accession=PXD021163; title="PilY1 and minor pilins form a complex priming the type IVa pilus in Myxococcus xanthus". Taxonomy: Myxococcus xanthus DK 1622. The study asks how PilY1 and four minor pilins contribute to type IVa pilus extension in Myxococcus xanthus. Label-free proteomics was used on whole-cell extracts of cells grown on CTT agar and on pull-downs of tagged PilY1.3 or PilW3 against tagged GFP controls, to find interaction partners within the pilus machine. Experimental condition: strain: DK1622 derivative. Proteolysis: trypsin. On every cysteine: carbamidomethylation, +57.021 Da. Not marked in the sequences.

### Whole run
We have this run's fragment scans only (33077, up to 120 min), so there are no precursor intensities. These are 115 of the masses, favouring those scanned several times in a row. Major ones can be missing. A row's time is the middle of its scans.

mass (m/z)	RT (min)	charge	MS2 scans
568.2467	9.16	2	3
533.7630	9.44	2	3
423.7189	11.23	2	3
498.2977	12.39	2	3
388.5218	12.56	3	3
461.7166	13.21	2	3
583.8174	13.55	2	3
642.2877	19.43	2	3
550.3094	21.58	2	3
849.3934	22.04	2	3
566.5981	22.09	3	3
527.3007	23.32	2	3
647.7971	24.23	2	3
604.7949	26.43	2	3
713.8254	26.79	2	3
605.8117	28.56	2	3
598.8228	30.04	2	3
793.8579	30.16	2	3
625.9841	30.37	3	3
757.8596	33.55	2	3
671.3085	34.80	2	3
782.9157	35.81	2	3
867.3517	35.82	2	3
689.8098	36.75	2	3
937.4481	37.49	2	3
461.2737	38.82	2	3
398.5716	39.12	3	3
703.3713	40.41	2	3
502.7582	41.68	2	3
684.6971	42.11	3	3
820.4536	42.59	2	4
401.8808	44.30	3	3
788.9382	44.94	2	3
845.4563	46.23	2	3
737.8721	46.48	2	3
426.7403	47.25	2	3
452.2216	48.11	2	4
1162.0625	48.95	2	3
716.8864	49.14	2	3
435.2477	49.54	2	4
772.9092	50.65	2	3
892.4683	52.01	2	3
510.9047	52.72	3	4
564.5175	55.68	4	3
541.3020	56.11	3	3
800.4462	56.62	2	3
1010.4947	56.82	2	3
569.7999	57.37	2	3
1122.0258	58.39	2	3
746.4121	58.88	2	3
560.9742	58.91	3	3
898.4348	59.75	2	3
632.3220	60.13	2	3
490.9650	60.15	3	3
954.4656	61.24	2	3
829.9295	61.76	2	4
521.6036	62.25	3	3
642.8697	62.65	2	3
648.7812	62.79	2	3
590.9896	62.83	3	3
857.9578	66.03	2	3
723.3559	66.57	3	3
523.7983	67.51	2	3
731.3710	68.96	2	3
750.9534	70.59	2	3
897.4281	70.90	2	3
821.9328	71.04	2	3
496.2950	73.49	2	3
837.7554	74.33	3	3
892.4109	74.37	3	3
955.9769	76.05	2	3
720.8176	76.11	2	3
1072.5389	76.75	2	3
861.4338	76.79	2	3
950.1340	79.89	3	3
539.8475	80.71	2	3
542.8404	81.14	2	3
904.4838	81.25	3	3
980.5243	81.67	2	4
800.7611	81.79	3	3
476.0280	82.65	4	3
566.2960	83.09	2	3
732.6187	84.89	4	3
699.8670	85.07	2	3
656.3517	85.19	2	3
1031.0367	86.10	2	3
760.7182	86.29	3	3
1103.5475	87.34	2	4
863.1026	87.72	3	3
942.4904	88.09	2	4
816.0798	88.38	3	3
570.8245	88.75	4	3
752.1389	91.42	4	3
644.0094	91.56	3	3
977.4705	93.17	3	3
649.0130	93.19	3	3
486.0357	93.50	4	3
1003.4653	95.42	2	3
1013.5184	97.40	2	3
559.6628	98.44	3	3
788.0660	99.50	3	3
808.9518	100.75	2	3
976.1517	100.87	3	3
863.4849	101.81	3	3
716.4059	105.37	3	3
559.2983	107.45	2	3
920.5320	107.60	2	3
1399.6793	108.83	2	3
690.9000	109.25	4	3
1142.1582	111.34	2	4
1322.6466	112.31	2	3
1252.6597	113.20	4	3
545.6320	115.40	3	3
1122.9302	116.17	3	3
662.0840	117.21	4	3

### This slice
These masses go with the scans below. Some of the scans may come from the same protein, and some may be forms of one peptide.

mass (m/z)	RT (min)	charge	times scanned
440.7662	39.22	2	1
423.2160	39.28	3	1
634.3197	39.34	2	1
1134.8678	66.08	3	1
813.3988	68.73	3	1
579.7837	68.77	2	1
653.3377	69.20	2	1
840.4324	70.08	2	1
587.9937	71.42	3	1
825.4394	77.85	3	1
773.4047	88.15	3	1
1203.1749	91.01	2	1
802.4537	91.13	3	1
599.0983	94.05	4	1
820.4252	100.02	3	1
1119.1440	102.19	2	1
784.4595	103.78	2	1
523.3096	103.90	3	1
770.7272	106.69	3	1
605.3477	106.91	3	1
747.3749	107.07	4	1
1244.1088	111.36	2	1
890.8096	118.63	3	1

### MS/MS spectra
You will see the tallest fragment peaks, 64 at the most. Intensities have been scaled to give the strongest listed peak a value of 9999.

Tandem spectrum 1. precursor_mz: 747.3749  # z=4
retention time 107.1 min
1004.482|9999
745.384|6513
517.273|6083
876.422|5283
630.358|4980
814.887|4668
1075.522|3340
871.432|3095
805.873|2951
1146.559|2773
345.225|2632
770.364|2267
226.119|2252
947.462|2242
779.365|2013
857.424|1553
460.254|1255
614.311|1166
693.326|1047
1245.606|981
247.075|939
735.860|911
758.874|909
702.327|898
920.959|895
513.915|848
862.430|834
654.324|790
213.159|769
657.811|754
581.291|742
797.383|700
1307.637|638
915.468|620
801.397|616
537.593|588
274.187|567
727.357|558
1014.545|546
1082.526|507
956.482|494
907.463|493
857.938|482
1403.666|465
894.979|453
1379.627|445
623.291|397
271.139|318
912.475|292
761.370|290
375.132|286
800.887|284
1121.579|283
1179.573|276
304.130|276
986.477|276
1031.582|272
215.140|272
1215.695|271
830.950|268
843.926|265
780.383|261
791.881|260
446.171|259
Putative IDs:
#1 GPAPSFVAGHSLGEYSALVAAGAMDLGDAVR (99%)
Protein: Malonyl CoA-acyl carrier protein transacylase (fabD, Q1D340)
Matched peaks: 213.159 -> internal LV; 226.119 -> b3; 247.075 -> internal MD; 271.139 -> internal AAGA; 274.187 -> y2; 345.225 -> y3; 375.132 -> internal GAMD; 460.254 -> y4; 517.273 -> y5; 614.311 -> y13-H2O^2; 630.358 -> y6; 654.324 -> b14^2; 735.860 -> b15^2; 745.384 -> y7; 770.364 -> b16-H2O^2; 779.365 -> b16^2; 814.887 -> b17^2; 862.430 -> b18-H2O^2; 871.432 -> b18^2; 876.422 -> y8; 920.959 -> b19^2; 947.462 -> y9; 956.482 -> b20^2; 986.477 -> y10-H2O; 1004.482 -> y10; 1075.522 -> y11; 1121.579 -> b12; 1146.559 -> y12; 1307.637 -> b14

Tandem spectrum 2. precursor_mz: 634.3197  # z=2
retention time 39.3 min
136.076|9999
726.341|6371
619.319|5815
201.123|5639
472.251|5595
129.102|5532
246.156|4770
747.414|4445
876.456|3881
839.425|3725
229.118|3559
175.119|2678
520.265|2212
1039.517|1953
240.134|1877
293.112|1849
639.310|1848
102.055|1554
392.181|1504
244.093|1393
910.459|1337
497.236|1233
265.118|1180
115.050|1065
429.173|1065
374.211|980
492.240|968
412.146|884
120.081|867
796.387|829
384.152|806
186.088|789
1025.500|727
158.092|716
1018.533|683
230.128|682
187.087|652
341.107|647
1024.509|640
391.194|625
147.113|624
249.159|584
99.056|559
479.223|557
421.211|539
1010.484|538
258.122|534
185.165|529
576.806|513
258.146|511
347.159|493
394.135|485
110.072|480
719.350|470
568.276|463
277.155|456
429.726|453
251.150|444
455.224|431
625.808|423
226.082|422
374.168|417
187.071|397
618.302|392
Putative IDs:
#1 DLYEKFPEAR (99%)
Protein: Malonyl CoA-acyl carrier protein transacylase (fabD, Q1D340)
Matched peaks: 102.055 -> imm E; 120.081 -> imm F; 136.076 -> imm Y; 158.092 -> y1-NH3; 175.119 -> y1; 201.123 -> a2; 229.118 -> b2; 240.134 -> internal EK-H2O; 246.156 -> y2; 249.159 -> internal LY-CO; 258.146 -> internal EK; 265.118 -> internal YE-CO; 277.155 -> internal LY; 293.112 -> internal YE; 374.168 -> b3-H2O; 374.211 -> y6^2; 392.181 -> b3; 421.211 -> internal YEK; 429.726 -> y7-H2O^2; 455.224 -> y4-NH3; 472.251 -> y4; 520.265 -> y8^2; 568.276 -> internal YEKF; 576.806 -> y9^2; 619.319 -> y5; 625.808 -> parent-NH3^2; 747.414 -> y6; 796.387 -> b6; 876.456 -> y7; 1039.517 -> y8
Likely also present: GGENALSFTSER (2+, m/z 634.30): 115.050 -> b2; 244.093 -> b3; 391.194 -> y3; 429.173 -> b5; 492.240 -> y4; 639.310 -> y5; 726.341 -> y6; 839.425 -> y7; 910.459 -> y8; 1024.509 -> y9

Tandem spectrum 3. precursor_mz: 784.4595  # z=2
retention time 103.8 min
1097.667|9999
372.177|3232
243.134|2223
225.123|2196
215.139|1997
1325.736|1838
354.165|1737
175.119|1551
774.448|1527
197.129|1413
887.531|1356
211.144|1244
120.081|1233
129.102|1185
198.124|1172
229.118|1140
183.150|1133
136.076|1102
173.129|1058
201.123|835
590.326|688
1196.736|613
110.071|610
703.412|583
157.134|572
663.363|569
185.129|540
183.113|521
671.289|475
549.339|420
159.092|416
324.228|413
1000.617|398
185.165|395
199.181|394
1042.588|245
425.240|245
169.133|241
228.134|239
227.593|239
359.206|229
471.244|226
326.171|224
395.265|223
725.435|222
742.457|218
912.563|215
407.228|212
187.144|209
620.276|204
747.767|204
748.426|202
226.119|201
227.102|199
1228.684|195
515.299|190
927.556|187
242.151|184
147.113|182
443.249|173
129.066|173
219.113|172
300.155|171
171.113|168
Putative IDs:
#1 ELEVPIIALSQLSR (99%)
Protein: Replicative DNA helicase (dnaB, Q1D285)
Matched peaks: 157.134 -> internal IA-CO; 169.133 -> internal VP-CO; 173.129 -> internal LS-CO; 175.119 -> y1; 183.113 -> internal LS-H2O; 183.150 -> internal PI-CO; 185.129 -> internal IA; 197.129 -> internal VP; 201.123 -> internal LS; 211.144 -> internal PI; 215.139 -> a2; 225.123 -> b2-H2O; 229.118 -> internal EV; 242.151 -> internal QL; 243.134 -> b2; 324.228 -> internal PII; 326.171 -> internal EVP; 354.165 -> b3-H2O; 372.177 -> b3; 395.265 -> internal PIIA; 443.249 -> a4; 471.244 -> b4; 549.339 -> y10^2; 590.326 -> y5; 703.412 -> y6; 774.448 -> y7; 887.531 -> y8; 1000.617 -> y9; 1097.667 -> y10; 1196.736 -> y11

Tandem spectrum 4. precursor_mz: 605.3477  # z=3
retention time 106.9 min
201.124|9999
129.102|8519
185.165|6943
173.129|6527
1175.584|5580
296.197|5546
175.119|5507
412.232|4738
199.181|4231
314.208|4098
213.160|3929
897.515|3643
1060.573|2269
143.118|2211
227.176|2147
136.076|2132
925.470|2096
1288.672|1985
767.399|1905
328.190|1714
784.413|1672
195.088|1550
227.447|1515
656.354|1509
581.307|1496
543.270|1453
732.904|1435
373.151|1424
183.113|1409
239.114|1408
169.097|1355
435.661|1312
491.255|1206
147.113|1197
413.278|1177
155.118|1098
Putative IDs:
#1 LSLIVIDYLQLMHQK (99%)
Protein: Replicative DNA helicase (dnaB, Q1D285)
Matched peaks: 129.102 -> y1-H2O; 136.076 -> imm Y; 147.113 -> y1; 173.129 -> a2; 183.113 -> b2-H2O; 185.165 -> internal IV-CO; 199.181 -> internal LI-CO; 201.124 -> b2; 213.160 -> internal IV; 227.176 -> internal LI; 296.197 -> b3-H2O; 314.208 -> b3; 412.232 -> y3; 413.278 -> internal SLIV; 543.270 -> y4; 656.354 -> y5; 784.413 -> y6; 1060.573 -> y8; 1175.584 -> y9; 1288.672 -> y10

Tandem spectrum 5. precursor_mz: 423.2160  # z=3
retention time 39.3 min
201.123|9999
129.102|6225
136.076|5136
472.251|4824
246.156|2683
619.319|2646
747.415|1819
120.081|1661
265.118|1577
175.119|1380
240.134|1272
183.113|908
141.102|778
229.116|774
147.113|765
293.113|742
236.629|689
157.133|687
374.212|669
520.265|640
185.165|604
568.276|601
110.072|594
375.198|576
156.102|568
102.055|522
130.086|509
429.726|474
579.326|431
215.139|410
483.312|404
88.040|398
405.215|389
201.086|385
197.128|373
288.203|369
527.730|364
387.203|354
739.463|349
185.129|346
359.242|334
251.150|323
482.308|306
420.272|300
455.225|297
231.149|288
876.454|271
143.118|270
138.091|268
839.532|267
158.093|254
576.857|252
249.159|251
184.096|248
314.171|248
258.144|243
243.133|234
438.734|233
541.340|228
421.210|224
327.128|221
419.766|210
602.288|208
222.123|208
The same neutral mass as scan 2, in a different charge state and at about the same time. Shared peaks include scan 2's y1, y2, y4, y5, y6, y6^2, y7 and y8^2.
Putative IDs:
#1 DLYEKFPEAR (99%)
Protein: Malonyl CoA-acyl carrier protein transacylase (fabD, Q1D340)
Matched peaks: 88.040 -> a1; 102.055 -> imm E; 120.081 -> imm F; 136.076 -> imm Y; 158.093 -> y1-NH3; 175.119 -> y1; 201.086 -> internal EA; 201.123 -> a2; 229.116 -> b2; 236.629 -> y4^2; 240.134 -> internal EK-H2O; 246.156 -> y2; 258.144 -> internal EK; 265.118 -> internal YE-CO; 293.113 -> internal YE; 374.212 -> y6^2; 375.198 -> y3; 387.203 -> internal EKF-H2O; 405.215 -> internal EKF; 421.210 -> internal YEK; 429.726 -> y7-H2O^2; 438.734 -> y7^2; 455.225 -> y4-NH3; 472.251 -> y4; 520.265 -> y8^2; 568.276 -> internal YEKF; 602.288 -> y5-NH3; 619.319 -> y5; 747.415 -> y6; 876.454 -> y7

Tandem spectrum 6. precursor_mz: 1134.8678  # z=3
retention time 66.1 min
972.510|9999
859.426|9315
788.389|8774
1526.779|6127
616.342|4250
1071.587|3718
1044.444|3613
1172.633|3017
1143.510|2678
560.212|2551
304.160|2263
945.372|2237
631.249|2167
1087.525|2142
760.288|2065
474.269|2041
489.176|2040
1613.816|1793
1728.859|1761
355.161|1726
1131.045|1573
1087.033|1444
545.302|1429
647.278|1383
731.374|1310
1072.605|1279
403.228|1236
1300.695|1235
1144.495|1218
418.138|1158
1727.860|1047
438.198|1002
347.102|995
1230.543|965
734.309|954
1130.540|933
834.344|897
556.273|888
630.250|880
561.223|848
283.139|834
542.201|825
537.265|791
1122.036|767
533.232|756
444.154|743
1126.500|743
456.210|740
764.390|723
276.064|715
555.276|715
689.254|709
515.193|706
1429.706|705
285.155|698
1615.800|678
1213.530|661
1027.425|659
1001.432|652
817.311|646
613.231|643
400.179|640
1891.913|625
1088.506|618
Putative IDs:
#1 AACDAAAEGQVVSPANYNSPEQTVIAGDAAAVER (99%)
Protein: Malonyl CoA-acyl carrier protein transacylase (fabD, Q1D340)
Matched peaks: 276.064 -> internal CD; 283.139 -> internal PAN; 285.155 -> internal GQV; 304.160 -> y2; 347.102 -> internal ACD; 355.161 -> internal PEQ; 403.228 -> y3; 418.138 -> b4; 456.210 -> internal PEQT; 474.269 -> y4; 489.176 -> b5; 542.201 -> b6-H2O; 545.302 -> y5; 555.276 -> internal PEQTV; 560.212 -> b6; 613.231 -> b7-H2O; 616.342 -> y6; 631.249 -> b7; 647.278 -> internal PANYNS; 731.374 -> y7; 760.288 -> b8; 788.389 -> y8; 817.311 -> b9; 859.426 -> y9; 945.372 -> b10; 972.510 -> y10; 1027.425 -> b11-NH3; 1044.444 -> b11; 1071.587 -> y11; 1087.033 -> y21^2; 1122.036 -> y22-NH3^2; 1126.500 -> b12-NH3; 1130.540 -> y22^2; 1131.045 -> y22^2+i; 1143.510 -> b12; 1172.633 -> y12; 1213.530 -> b13-NH3; 1230.543 -> b13; 1300.695 -> y13; 1429.706 -> y14; 1526.779 -> y15; 1613.816 -> y16; 1727.860 -> y17; 1728.859 -> y17+i

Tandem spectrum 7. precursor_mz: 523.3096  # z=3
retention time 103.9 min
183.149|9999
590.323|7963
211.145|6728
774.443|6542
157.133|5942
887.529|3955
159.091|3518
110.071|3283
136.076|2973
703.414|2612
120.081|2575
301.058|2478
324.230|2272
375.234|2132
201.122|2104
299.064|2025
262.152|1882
Same neutral mass as scan 3, in a different charge state and at about the same time. The peaks in common include that scan's y5, y6, y7 and y8.
Putative IDs:
#1 ELEVPIIALSQLSR (90%)
Protein: Replicative DNA helicase (dnaB, Q1D285)
Matched peaks: 262.152 -> y2; 324.230 -> internal PII; 375.234 -> y3; 590.323 -> y5; 703.414 -> y6; 774.443 -> y7; 887.529 -> y8

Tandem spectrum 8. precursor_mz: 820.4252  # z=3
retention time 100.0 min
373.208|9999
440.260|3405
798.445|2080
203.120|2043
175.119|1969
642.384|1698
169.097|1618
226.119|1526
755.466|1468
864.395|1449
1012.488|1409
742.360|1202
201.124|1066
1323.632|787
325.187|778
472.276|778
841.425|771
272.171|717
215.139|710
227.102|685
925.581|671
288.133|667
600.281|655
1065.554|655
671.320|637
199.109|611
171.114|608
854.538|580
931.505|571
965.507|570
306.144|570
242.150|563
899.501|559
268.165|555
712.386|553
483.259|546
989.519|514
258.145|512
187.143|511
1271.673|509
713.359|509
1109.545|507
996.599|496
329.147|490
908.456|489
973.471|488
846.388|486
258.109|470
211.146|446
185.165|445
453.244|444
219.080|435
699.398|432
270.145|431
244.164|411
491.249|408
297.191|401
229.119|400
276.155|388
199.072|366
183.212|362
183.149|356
Putative IDs:
#1 GTFMQEAVPAGVGAM[Oxidation]AAVLGLVPEK (90%)
Protein: Malonyl CoA-acyl carrier protein transacylase (fabD, Q1D340)
Matched peaks: 226.119 -> internal PAG; 242.150 -> internal AAV; 258.145 -> y2-H2O; 268.165 -> internal AVP; 276.155 -> y2; 288.133 -> b3-H2O; 306.144 -> b3; 325.187 -> internal VPAG; 329.147 -> internal QEA; 373.208 -> y3; 453.244 -> internal PAGVGA; 472.276 -> y4; 642.384 -> y6; 755.466 -> y7; 798.445 -> y17^2; 846.388 -> b8-H2O; 854.538 -> y8; 864.395 -> b8; 925.581 -> y9; 996.599 -> y10

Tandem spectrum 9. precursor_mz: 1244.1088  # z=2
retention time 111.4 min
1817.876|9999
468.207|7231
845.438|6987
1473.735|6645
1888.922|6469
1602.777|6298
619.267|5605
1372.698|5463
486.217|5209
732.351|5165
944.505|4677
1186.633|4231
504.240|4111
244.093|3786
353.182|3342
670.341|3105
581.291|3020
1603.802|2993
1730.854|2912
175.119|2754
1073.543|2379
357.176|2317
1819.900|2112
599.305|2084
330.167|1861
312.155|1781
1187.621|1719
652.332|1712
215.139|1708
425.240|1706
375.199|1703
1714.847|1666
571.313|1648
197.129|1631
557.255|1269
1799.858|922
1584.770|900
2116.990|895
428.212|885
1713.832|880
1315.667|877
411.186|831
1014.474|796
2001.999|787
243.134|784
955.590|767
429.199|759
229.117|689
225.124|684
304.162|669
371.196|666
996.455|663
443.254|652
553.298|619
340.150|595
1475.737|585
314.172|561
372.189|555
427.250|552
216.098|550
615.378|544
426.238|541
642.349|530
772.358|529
Putative IDs:
#1 EIQDLASQETGELEVLLDEAER (99%)
Protein: Replicative DNA helicase (dnaB, Q1D285)
Matched peaks: 175.119 -> y1; 215.139 -> a2; 216.098 -> internal SQ; 225.124 -> b2-H2O; 229.117 -> internal DL; 243.134 -> b2; 244.093 -> internal QD; 304.162 -> y2; 353.182 -> b3-H2O; 357.176 -> internal IQD; 371.196 -> b3; 375.199 -> y3; 428.212 -> internal QDLA; 429.199 -> internal GELE; 468.207 -> b4-H2O; 486.217 -> b4; 504.240 -> y4; 571.313 -> a5; 581.291 -> b5-H2O; 599.305 -> b5; 619.267 -> y5; 642.349 -> a6; 652.332 -> b6-H2O; 670.341 -> b6; 732.351 -> y6; 845.438 -> y7; 944.505 -> y8; 996.455 -> b9-H2O; 1014.474 -> b9; 1073.543 -> y9; 1186.633 -> y10; 1315.667 -> y11; 1372.698 -> y12; 1473.735 -> y13; 1584.770 -> y14-H2O; 1602.777 -> y14; 1713.832 -> y15-NH3; 1714.847 -> y15-NH3+i; 1730.854 -> y15; 1799.858 -> y16-H2O; 1817.876 -> y16; 1888.922 -> y17; 2001.999 -> y18

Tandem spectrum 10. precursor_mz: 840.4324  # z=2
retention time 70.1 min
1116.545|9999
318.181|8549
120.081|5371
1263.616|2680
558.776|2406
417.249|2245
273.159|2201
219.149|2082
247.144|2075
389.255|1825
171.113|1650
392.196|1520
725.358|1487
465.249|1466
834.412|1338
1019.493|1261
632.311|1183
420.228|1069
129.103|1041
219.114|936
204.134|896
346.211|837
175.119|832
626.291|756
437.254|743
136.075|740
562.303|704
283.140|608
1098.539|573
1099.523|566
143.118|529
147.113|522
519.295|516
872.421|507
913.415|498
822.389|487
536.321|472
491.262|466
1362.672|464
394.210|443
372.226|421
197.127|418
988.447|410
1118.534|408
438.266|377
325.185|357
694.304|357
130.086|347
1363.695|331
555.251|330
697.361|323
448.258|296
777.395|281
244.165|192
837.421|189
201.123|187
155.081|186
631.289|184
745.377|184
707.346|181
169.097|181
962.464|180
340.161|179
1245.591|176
Putative IDs:
#1 VAFVFPGQGSQAVGMGK (99%)
Protein: Malonyl CoA-acyl carrier protein transacylase (fabD, Q1D340)
Matched peaks: 120.081 -> imm F; 129.103 -> y1-H2O; 130.086 -> y1-NH3; 143.118 -> a2; 147.113 -> y1; 155.081 -> internal PG; 171.113 -> b2; 204.134 -> y2; 219.114 -> internal AF; 219.149 -> internal FV-CO; 247.144 -> internal FV; 283.140 -> internal PGQ; 318.181 -> b3; 340.161 -> internal PGQG; 389.255 -> a4; 392.196 -> y4; 394.210 -> internal FVF; 417.249 -> b4; 465.249 -> internal AFVF; 491.262 -> y5; 555.251 -> internal PGQGSQ; 558.776 -> y12^2; 562.303 -> y6; 632.311 -> y13^2; 777.395 -> y8; 834.412 -> y9; 962.464 -> y10; 1019.493 -> y11; 1098.539 -> y12-H2O; 1099.523 -> y12-NH3; 1116.545 -> y12; 1263.616 -> y13; 1362.672 -> y14

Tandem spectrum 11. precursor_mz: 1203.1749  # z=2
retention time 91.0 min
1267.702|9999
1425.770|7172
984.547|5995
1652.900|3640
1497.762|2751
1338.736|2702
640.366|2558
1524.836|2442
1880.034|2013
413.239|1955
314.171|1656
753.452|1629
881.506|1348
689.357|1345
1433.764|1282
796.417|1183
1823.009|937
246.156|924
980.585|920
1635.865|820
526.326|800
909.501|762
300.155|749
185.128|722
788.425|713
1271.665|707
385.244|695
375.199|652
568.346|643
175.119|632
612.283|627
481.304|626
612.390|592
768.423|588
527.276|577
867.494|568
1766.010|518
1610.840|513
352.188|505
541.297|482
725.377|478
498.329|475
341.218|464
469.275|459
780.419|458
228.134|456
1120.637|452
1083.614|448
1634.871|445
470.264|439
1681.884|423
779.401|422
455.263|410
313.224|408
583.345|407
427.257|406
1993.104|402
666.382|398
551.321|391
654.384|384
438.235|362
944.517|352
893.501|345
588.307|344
Putative IDs:
#1 LAEVLGGIQVSAPSVPVVTNVEAR (99%)
Protein: Malonyl CoA-acyl carrier protein transacylase (fabD, Q1D340)
Matched peaks: 175.119 -> y1; 185.128 -> b2; 228.134 -> internal QV; 246.156 -> y2; 300.155 -> internal AEV; 314.171 -> b3; 341.218 -> internal IQV; 375.199 -> y3; 385.244 -> a4; 413.239 -> b4; 498.329 -> a5; 526.326 -> b5; 583.345 -> b6; 588.307 -> y5; 640.366 -> b7; 689.357 -> y6; 753.452 -> b8; 788.425 -> y7; 881.506 -> b9; 980.585 -> b10; 984.547 -> y9; 1083.614 -> y10; 1120.637 -> b12-H2O; 1267.702 -> y12; 1338.736 -> y13; 1425.770 -> y14; 1524.836 -> y15; 1635.865 -> y16-NH3; 1652.900 -> y16; 1823.009 -> y18; 1880.034 -> y19; 1993.104 -> y20

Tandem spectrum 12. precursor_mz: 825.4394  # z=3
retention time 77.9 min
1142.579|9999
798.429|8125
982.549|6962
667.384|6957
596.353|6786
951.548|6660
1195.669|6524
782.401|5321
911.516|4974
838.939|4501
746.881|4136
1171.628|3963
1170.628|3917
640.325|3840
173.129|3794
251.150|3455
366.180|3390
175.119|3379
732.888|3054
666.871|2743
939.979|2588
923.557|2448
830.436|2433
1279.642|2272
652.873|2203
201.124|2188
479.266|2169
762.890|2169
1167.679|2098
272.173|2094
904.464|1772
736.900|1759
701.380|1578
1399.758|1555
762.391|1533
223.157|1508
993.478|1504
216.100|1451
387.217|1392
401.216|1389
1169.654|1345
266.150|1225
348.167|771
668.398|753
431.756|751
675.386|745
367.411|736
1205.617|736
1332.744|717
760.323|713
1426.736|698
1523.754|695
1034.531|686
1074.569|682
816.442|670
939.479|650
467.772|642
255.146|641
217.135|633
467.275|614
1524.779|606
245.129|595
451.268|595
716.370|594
Putative IDs:
#1 RVMPLPVSAPFHCALMAPVQPR (99%)
Protein: Malonyl CoA-acyl carrier protein transacylase (fabD, Q1D340)
Matched peaks: 175.119 -> y1; 217.135 -> internal PF-CO; 245.129 -> internal PF; 255.146 -> y2-NH3; 272.173 -> y2; 387.217 -> b3; 431.756 -> b8-H2O^2; 467.275 -> b9-H2O^2; 467.772 -> b9-H2O^2+i; 596.353 -> y5; 640.325 -> y11^2; 666.871 -> b12^2; 667.384 -> y6; 746.881 -> b13^2; 762.391 -> y13^2; 762.890 -> y13^2+i; 782.401 -> b14^2; 798.429 -> y7; 830.436 -> b15-NH3^2; 838.939 -> b15^2; 904.464 -> b16^2; 911.516 -> y8; 923.557 -> a9; 939.479 -> y17^2; 939.979 -> b17^2; 951.548 -> b9; 982.549 -> y9; 1142.579 -> y10; 1167.679 -> a11; 1195.669 -> b11; 1279.642 -> y11; 1332.744 -> b12; 1523.754 -> y13

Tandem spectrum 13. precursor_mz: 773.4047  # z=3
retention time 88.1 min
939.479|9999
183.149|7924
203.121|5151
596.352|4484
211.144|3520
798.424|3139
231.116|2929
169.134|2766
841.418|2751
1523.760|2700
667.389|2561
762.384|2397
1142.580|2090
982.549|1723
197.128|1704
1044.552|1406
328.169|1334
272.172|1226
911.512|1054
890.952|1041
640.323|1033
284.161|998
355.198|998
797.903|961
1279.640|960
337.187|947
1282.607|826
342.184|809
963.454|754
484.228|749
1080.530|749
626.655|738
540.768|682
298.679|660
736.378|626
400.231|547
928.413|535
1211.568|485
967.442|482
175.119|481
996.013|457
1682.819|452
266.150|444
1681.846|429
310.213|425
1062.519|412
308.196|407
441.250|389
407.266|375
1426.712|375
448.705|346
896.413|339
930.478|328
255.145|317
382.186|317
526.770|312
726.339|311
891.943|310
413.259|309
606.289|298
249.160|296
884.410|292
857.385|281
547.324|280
Compared with scan 12, this peptide measures about 156.10 Da lighter. Recurring here: that scan's y8, y9, y10, y11, y11^2, y13, y13^2 and y17^2. Shifted by that mass: that scan's b3 to 231.116 (b2 here).
Putative IDs:
#1 VMPLPVSAPFHCALMAPVQPR (99%)
Protein: Malonyl CoA-acyl carrier protein transacylase (fabD, Q1D340)
Matched peaks: 169.134 -> internal PV-CO; 175.119 -> y1; 183.149 -> internal PL-CO; 197.128 -> internal PV; 203.121 -> a2; 211.144 -> internal PL; 231.116 -> b2; 255.145 -> y2-NH3; 266.150 -> internal PVS-H2O; 272.172 -> y2; 284.161 -> internal PVS; 298.679 -> y5^2; 308.196 -> internal PLP; 310.213 -> internal LPV; 328.169 -> b3; 342.184 -> internal MPL; 355.198 -> internal PVSA; 382.186 -> internal PFH; 400.231 -> y3; 407.266 -> internal PLPV; 413.259 -> a4; 441.250 -> b4; 596.352 -> y5; 640.323 -> y11^2; 667.389 -> y6; 726.339 -> internal PFHCAL; 762.384 -> y13^2; 797.903 -> y14^2; 798.424 -> y7; 841.418 -> y15^2; 890.952 -> y16^2; 911.512 -> y8; 930.478 -> y17-H2O^2; 939.479 -> y17^2; 982.549 -> y9; 996.013 -> y18^2; 1044.552 -> y19^2; 1142.580 -> y10; 1279.640 -> y11; 1426.712 -> y12; 1523.760 -> y13

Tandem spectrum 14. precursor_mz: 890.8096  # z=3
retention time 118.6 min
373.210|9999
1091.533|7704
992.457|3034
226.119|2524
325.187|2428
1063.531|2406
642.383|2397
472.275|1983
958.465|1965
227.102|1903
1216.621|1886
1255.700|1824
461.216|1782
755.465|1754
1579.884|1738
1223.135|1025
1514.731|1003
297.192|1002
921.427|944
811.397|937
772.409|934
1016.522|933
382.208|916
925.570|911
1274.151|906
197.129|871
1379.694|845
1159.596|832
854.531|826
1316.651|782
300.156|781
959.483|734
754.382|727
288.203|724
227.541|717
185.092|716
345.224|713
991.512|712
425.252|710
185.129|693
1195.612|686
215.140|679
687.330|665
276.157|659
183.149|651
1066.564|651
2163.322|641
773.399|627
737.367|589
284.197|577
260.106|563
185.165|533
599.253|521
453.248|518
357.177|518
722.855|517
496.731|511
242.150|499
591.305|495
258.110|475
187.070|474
Compared with scan 8, this peptide measures about 211.15 Da heavier. Shared peaks include scan 8's y2, y3, y4, y6, y7, y8 and y9.
Putative IDs:
#1 ARGTFMQEAVPAGVGAMAAVLGLVPEK (90%)
Protein: Malonyl CoA-acyl carrier protein transacylase (fabD, Q1D340)
Matched peaks: 197.129 -> internal VP; 226.119 -> internal PAG; 227.102 -> internal PE; 242.150 -> internal AAV; 258.110 -> internal QE; 260.106 -> internal MQ; 276.157 -> y2; 284.197 -> internal AVL; 300.156 -> internal EAV; 325.187 -> internal VPAG; 373.210 -> y3; 382.208 -> internal PAGVG; 453.248 -> internal PAGVGA; 461.216 -> b8^2; 472.275 -> y4; 496.731 -> b9^2; 642.383 -> y6; 755.465 -> y7; 854.531 -> y8; 921.427 -> b8; 925.570 -> y9; 958.465 -> b20^2; 992.457 -> b9; 1063.531 -> a10; 1091.533 -> b10; 1255.700 -> y13; 1316.651 -> b13; 1579.884 -> y17

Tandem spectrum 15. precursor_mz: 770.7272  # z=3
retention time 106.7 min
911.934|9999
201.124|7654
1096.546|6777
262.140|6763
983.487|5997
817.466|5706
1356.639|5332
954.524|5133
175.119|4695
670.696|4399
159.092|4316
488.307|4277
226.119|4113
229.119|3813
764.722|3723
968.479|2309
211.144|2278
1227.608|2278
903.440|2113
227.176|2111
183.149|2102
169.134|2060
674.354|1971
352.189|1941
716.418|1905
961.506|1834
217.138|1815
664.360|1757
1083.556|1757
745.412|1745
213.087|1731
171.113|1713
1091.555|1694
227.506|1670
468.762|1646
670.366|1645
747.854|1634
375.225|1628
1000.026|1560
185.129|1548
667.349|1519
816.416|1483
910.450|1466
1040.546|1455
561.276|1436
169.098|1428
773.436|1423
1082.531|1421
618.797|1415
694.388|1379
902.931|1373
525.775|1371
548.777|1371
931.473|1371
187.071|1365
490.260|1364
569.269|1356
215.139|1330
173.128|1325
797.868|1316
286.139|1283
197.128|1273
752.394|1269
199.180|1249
Putative IDs:
#1 EGDLRPVSELMEHTLDLLDK (99%)
Protein: Replicative DNA helicase (dnaB, Q1D285)
Matched peaks: 169.134 -> internal PV-CO; 187.071 -> b2; 197.128 -> internal PV; 199.180 -> internal LL-CO; 201.124 -> internal DL-CO; 215.139 -> internal TL; 227.176 -> internal LL; 229.119 -> internal DL; 262.140 -> y2; 286.139 -> internal GDL; 375.225 -> y3; 468.762 -> y8-H2O^2; 488.307 -> y4; 548.777 -> b10^2; 664.360 -> y11^2; 670.366 -> y17^3; 716.418 -> y6; 764.722 -> parent-H2O^3; 797.868 -> b14^2; 817.466 -> y7; 902.931 -> b16-H2O^2; 903.440 -> b16-H2O^2+i; 911.934 -> b16^2; 954.524 -> y8; 968.479 -> b17^2; 983.487 -> b9; 1082.531 -> b19^2; 1083.556 -> y9; 1096.546 -> b10; 1227.608 -> b11; 1356.639 -> b12

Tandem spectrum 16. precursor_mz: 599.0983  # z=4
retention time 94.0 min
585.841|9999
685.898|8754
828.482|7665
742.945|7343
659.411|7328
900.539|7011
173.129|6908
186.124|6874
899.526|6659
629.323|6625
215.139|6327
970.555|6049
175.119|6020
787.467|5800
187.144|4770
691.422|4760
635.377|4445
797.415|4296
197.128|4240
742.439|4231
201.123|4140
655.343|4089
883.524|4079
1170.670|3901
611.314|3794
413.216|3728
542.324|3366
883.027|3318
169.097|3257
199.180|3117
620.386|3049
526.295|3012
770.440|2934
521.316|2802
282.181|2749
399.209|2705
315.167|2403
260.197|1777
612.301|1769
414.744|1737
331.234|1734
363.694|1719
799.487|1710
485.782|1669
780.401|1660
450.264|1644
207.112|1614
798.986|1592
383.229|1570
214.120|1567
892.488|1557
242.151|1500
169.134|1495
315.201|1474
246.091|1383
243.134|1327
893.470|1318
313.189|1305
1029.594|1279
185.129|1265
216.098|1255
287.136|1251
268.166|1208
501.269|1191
Putative IDs:
#1 LTANTQPAILTVSLAAHAVFAKR (99%)
Protein: Malonyl CoA-acyl carrier protein transacylase (fabD, Q1D340)
Matched peaks: 169.097 -> internal PA; 173.129 -> internal TV-CO; 175.119 -> y1; 185.129 -> internal AI; 187.144 -> a2; 197.128 -> b2-H2O; 201.123 -> internal TV; 215.139 -> b2; 216.098 -> internal NT; 268.166 -> b3-H2O; 282.181 -> internal PAI; 287.136 -> internal TAN; 414.744 -> y7^2; 450.264 -> y8^2; 485.782 -> y9^2; 501.269 -> b5; 521.316 -> y4; 542.324 -> y10^2; 585.841 -> y11^2; 611.314 -> b6-H2O; 612.301 -> b6-NH3; 620.386 -> y5; 629.323 -> b6; 635.377 -> y12^2; 685.898 -> y13^2; 691.422 -> y6; 742.439 -> y14^2; 742.945 -> y14^2+i; 797.415 -> b8; 798.986 -> y15^2; 799.487 -> y15^2+i; 828.482 -> y7; 883.027 -> y17^2; 883.524 -> y17^2+i; 892.488 -> b9-H2O; 893.470 -> b9-NH3; 899.526 -> y8; 970.555 -> y9; 1170.670 -> y11
Likely also present: NVQALEIELQSQLALK (3+, m/z 599.68): 214.120 -> b2; 260.197 -> y2; 331.234 -> y3; 413.216 -> b4; 526.295 -> b5; 655.343 -> b6; 659.411 -> y6; 787.467 -> y7; 1029.594 -> y9

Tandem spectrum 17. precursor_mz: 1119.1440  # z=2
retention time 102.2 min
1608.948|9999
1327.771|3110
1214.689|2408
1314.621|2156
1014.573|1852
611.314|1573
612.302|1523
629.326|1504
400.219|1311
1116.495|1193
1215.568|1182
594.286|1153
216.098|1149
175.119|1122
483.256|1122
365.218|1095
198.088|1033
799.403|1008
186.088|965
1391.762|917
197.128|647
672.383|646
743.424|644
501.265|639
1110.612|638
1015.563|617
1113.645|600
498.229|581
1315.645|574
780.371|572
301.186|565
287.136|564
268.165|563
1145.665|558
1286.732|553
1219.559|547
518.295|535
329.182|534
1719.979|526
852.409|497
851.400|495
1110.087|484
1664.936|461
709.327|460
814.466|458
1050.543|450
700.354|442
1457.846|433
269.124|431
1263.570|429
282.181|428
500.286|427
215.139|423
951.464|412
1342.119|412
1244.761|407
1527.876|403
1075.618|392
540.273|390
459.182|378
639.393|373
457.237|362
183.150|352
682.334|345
Against scan 16, the neutral mass is about 156.09 Da lighter. The peaks in common include scan 16's b2, b5 and b6. Shifted by that mass: that scan's y4 to 365.218 (y3 here), y7 to 672.383 (y6 here), y8 to 743.424 (y7 here), y11 to 1014.573 (y10 here).
Putative IDs:
#1 LTANTQPAILTVSLAAHAVFAK (90%)
Protein: Malonyl CoA-acyl carrier protein transacylase (fabD, Q1D340)
Matched peaks: 186.088 -> internal AN; 197.128 -> b2-H2O; 198.088 -> internal NT-H2O; 215.139 -> b2; 216.098 -> internal NT; 268.165 -> b3-H2O; 269.124 -> internal TAN-H2O; 282.181 -> internal PAI; 287.136 -> internal TAN; 365.218 -> y3; 400.219 -> b4; 483.256 -> b5-H2O; 501.265 -> b5; 518.295 -> y5-NH3; 611.314 -> b6-H2O; 612.302 -> b6-NH3; 629.326 -> b6; 672.383 -> y6; 743.424 -> y7; 1014.573 -> y10; 1113.645 -> y11; 1214.689 -> y12; 1327.771 -> y13; 1608.948 -> y16; 1719.979 -> y17-NH3

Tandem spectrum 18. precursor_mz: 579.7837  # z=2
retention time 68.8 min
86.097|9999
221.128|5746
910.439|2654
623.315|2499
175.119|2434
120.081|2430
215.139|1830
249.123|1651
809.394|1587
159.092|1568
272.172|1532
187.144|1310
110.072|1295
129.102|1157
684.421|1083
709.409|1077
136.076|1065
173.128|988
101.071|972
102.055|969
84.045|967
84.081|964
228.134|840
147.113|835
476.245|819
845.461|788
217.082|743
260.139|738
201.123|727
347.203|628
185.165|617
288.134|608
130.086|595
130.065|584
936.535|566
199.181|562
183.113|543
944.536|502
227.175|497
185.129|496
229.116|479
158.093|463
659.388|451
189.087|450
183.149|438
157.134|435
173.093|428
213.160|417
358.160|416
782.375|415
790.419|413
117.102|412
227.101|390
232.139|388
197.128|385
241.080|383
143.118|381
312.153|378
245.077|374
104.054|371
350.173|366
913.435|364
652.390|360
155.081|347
Putative IDs:
#1 TFTWFETAR (99%)
Protein: Thioesterase family protein (MXAN_7069, Q1CWP1)
Matched peaks: 84.045 -> imm E-H2O; 102.055 -> imm E; 120.081 -> imm F; 158.093 -> y1-NH3; 159.092 -> imm W; 175.119 -> y1; 221.128 -> a2; 249.123 -> b2; 347.203 -> y3; 350.173 -> b3; 476.245 -> y4; 623.315 -> y5; 809.394 -> y6; 910.439 -> y7

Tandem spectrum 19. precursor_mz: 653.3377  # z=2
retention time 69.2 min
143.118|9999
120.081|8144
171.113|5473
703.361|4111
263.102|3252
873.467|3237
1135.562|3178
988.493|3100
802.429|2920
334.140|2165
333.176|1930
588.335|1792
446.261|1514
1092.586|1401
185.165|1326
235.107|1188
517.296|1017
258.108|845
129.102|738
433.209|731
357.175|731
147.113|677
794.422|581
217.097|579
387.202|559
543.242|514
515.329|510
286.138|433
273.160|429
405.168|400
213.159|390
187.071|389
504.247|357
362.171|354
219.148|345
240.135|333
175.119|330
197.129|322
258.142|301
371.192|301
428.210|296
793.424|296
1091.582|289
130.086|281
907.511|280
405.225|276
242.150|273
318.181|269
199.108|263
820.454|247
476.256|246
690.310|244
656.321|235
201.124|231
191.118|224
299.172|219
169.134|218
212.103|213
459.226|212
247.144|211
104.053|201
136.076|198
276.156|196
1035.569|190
Putative IDs:
#1 AVFDAVDAALGEK (99%)
Protein: Malonyl CoA-acyl carrier protein transacylase (fabD, Q1D340)
Matched peaks: 120.081 -> imm F; 129.102 -> y1-H2O; 130.086 -> y1-NH3; 143.118 -> a2; 147.113 -> y1; 171.113 -> b2; 187.071 -> internal DA; 219.148 -> internal VF-CO; 235.107 -> internal FD-CO; 242.150 -> internal ALG; 247.144 -> internal VF; 258.108 -> internal DAA; 258.142 -> y2-H2O; 263.102 -> internal FD; 276.156 -> y2; 286.138 -> internal DAV; 318.181 -> b3; 333.176 -> y3; 334.140 -> internal FDA; 357.175 -> internal AVDA; 362.171 -> internal VFD; 371.192 -> internal DAAL; 433.209 -> b4; 446.261 -> y4; 504.247 -> b5; 517.296 -> y5; 588.335 -> y6; 703.361 -> y7; 802.429 -> y8; 873.467 -> y9; 988.493 -> y10; 1135.562 -> y11

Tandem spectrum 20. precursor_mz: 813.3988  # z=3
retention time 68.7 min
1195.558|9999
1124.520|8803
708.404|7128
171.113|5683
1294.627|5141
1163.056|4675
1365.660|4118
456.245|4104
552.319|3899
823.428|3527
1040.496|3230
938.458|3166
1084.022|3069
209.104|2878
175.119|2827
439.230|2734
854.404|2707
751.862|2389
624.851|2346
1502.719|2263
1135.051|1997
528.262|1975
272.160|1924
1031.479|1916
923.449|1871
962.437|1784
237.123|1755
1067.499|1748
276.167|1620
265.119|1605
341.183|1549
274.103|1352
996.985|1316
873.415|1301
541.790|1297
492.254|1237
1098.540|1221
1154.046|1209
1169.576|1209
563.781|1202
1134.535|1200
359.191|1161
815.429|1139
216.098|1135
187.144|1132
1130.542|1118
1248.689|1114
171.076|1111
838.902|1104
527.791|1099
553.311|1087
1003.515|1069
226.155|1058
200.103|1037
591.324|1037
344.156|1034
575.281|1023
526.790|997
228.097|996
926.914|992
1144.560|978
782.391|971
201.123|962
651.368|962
Putative IDs:
#1 IGTSSFTLEHAVAGEDDGVLYTR (99%)
Protein: Thioesterase family protein (MXAN_7069, Q1CWP1)
Matched peaks: 171.113 -> b2; 175.119 -> y1; 209.104 -> internal HA; 237.123 -> internal YT-CO; 265.119 -> internal YT; 272.160 -> b3; 276.167 -> y2; 341.183 -> b4-H2O; 359.191 -> b4; 439.230 -> y3; 528.262 -> b10-H2O^2; 552.319 -> y4; 563.781 -> b11-H2O^2; 575.281 -> b6-H2O; 708.404 -> y6; 751.862 -> y14^2; 823.428 -> y7; 923.449 -> y17^2; 938.458 -> y8; 996.985 -> y18^2; 1040.496 -> y19^2; 1067.499 -> y9; 1084.022 -> y20^2; 1124.520 -> y10; 1134.535 -> y21^2; 1144.560 -> b11; 1154.046 -> y22-H2O^2; 1163.056 -> y22^2; 1195.558 -> y11; 1294.627 -> y12; 1365.660 -> y13; 1502.719 -> y14

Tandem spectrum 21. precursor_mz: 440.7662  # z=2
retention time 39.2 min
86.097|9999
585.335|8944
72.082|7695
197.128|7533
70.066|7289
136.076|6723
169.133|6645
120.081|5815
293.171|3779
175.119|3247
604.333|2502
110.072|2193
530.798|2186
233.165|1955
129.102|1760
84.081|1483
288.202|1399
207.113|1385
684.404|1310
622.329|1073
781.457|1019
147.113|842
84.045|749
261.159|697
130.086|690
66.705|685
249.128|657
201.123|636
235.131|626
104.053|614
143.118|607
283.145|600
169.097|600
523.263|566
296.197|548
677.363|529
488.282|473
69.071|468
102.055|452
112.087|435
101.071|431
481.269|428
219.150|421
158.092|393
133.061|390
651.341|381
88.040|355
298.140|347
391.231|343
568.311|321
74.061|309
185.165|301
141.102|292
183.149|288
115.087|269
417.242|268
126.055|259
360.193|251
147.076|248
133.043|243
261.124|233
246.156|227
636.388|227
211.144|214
Putative IDs:
#1 VPVPAELR (99%)
Protein: Thioesterase family protein (MXAN_7069, Q1CWP1)
Matched peaks: 70.066 -> imm P; 72.082 -> imm V; 84.045 -> imm E-H2O; 86.097 -> imm L/I; 102.055 -> imm E; 112.087 -> imm R-NH3; 141.102 -> internal PA-CO; 158.092 -> y1-NH3; 169.097 -> internal PA; 169.133 -> a2; 175.119 -> y1; 197.128 -> b2; 288.202 -> y2; 293.171 -> y5^2; 296.197 -> b3; 298.140 -> internal PAE; 391.231 -> y7^2; 417.242 -> y3; 488.282 -> y4; 568.311 -> y5-NH3; 585.335 -> y5; 684.404 -> y6; 781.457 -> y7

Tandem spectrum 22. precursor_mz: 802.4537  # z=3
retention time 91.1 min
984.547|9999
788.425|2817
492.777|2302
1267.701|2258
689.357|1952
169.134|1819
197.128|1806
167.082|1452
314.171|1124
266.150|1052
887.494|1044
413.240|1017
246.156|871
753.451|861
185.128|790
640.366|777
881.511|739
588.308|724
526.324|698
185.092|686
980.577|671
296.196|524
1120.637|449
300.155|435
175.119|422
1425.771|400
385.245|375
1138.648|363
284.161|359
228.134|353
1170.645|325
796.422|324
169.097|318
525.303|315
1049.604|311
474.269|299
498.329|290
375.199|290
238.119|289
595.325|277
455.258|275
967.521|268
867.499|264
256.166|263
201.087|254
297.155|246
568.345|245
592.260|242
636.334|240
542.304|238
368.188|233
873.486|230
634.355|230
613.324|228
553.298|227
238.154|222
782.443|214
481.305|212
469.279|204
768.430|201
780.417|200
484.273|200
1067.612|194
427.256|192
Same neutral mass as scan 11, in a different charge state and at about the same time. Recurring here: scan 11's y2, y3, y5, y6, y7, y9, y12 and y14.
Putative IDs:
#1 LAEVLGGIQVSAPSVPVVTNVEAR (99%)
Protein: Malonyl CoA-acyl carrier protein transacylase (fabD, Q1D340)
Matched peaks: 167.082 -> internal PS-H2O; 169.097 -> internal AP; 169.134 -> internal VP-CO; 175.119 -> y1; 185.092 -> internal PS; 185.128 -> b2; 197.128 -> internal VP; 201.087 -> internal AE; 228.134 -> internal QV; 246.156 -> y2; 266.150 -> internal PSV-H2O; 284.161 -> internal PSV; 296.196 -> internal VPV; 300.155 -> internal AEV; 314.171 -> b3; 375.199 -> y3; 385.245 -> a4; 413.240 -> b4; 474.269 -> y4; 492.777 -> y9^2; 498.329 -> a5; 526.324 -> b5; 588.308 -> y5; 634.355 -> y12^2; 640.366 -> b7; 689.357 -> y6; 753.451 -> b8; 788.425 -> y7; 881.511 -> b9; 887.494 -> y8; 967.521 -> y9-NH3; 980.577 -> b10; 984.547 -> y9; 1049.604 -> b11-H2O; 1067.612 -> b11; 1120.637 -> b12-H2O; 1138.648 -> b12; 1170.645 -> y11; 1267.701 -> y12; 1425.771 -> y14

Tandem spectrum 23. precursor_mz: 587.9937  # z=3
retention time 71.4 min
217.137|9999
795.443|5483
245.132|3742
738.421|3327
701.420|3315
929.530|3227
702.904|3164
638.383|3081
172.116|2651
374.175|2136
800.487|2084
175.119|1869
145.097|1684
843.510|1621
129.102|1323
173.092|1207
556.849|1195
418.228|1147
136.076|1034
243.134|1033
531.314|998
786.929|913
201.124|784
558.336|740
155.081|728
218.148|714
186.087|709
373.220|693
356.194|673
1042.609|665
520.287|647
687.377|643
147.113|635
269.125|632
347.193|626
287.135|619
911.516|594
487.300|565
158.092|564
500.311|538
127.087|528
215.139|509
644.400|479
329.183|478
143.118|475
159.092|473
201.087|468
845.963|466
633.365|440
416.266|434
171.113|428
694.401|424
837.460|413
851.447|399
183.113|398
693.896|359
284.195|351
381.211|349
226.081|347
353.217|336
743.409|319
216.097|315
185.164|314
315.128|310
Putative IDs:
#1 ATNAEYLRPILFPTR (99%)
Protein: Thioesterase family protein (MXAN_7069, Q1CWP1)
Matched peaks: 136.076 -> imm Y; 145.097 -> a2; 155.081 -> b2-H2O; 158.092 -> y1-NH3; 173.092 -> b2; 175.119 -> y1; 186.087 -> internal NA; 201.087 -> internal AE; 216.097 -> internal TN; 269.125 -> b3-H2O; 287.135 -> b3; 315.128 -> internal NAE; 356.194 -> y3-NH3; 373.220 -> y3; 500.311 -> y8^2; 520.287 -> y4; 556.849 -> y9^2; 638.383 -> y10^2; 693.896 -> y11-H2O^2; 694.401 -> y11-H2O^2+i; 702.904 -> y11^2; 738.421 -> y12^2; 786.929 -> y13-NH3^2; 795.443 -> y13^2; 837.460 -> y14-NH3^2; 843.510 -> y7; 845.963 -> y14^2
Likely also present: MLEVGLLAEAK (2+, m/z 587.33): 147.113 -> y1; 218.148 -> y2; 245.132 -> b2; 347.193 -> y3; 374.175 -> b3; 418.228 -> y4; 531.314 -> y5; 644.400 -> y6; 701.420 -> y7; 800.487 -> y8; 929.530 -> y9; 1042.609 -> y10

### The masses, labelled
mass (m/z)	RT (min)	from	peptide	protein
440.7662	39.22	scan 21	VPVPAELR	Thioesterase family protein (Q1CWP1)
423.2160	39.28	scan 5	DLYEKFPEAR	fabD
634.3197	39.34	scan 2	DLYEKFPEAR	fabD
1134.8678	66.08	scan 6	AACDAAAEGQVVSPANYNSPEQTVIAGDAAAVER	fabD
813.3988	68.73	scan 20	IGTSSFTLEHAVAGEDDGVLYTR	Thioesterase family protein (Q1CWP1)
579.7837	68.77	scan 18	TFTWFETAR	Thioesterase family protein (Q1CWP1)
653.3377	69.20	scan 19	AVFDAVDAALGEK	fabD
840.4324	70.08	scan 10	VAFVFPGQGSQAVGMGK	fabD
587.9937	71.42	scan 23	ATNAEYLRPILFPTR	Thioesterase family protein (Q1CWP1)
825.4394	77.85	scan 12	RVMPLPVSAPFHCALMAPVQPR	fabD
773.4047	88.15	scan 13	VMPLPVSAPFHCALMAPVQPR	fabD
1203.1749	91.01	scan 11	LAEVLGGIQVSAPSVPVVTNVEAR	fabD
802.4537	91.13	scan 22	LAEVLGGIQVSAPSVPVVTNVEAR	fabD
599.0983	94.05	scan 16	LTANTQPAILTVSLAAHAVFAKR	fabD
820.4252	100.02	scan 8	GTFMQEAVPAGVGAM[Oxidation]AAVLGLVPEK	fabD
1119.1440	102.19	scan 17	LTANTQPAILTVSLAAHAVFAK	fabD
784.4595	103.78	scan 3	ELEVPIIALSQLSR	dnaB
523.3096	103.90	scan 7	ELEVPIIALSQLSR	dnaB
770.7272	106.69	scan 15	EGDLRPVSELMEHTLDLLDK	dnaB
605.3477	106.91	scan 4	LSLIVIDYLQLMHQK	dnaB
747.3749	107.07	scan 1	GPAPSFVAGHSLGEYSALVAAGAMDLGDAVR	fabD
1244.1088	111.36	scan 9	EIQDLASQETGELEVLLDEAER	dnaB
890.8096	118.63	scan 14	ARGTFMQEAVPAGVGAMAAVLGLVPEK	fabD

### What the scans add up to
- Scans 1, 2, 5, 6, 8, 10, 11, 12, 13, 14, 16, 17, 19 and 22: 12 peptides of Malonyl CoA-acyl carrier protein transacylase (fabD, Q1D340). These scans cover residues 4-43, 58-111, 115-141, 144-177 and 189-234 of its 313 residues.
- Scans 3, 4, 7, 9 and 15: 4 peptides of Replicative DNA helicase (dnaB, Q1D285). These scans cover residues 127-148, 159-178, 318-332 and 355-368 of its 456 residues.
- Scans 18, 20, 21 and 23: 4 peptides of Thioesterase family protein (MXAN_7069, Q1CWP1). These scans cover residues 33-41, 72-86, 96-118 and 134-141 of its 154 residues.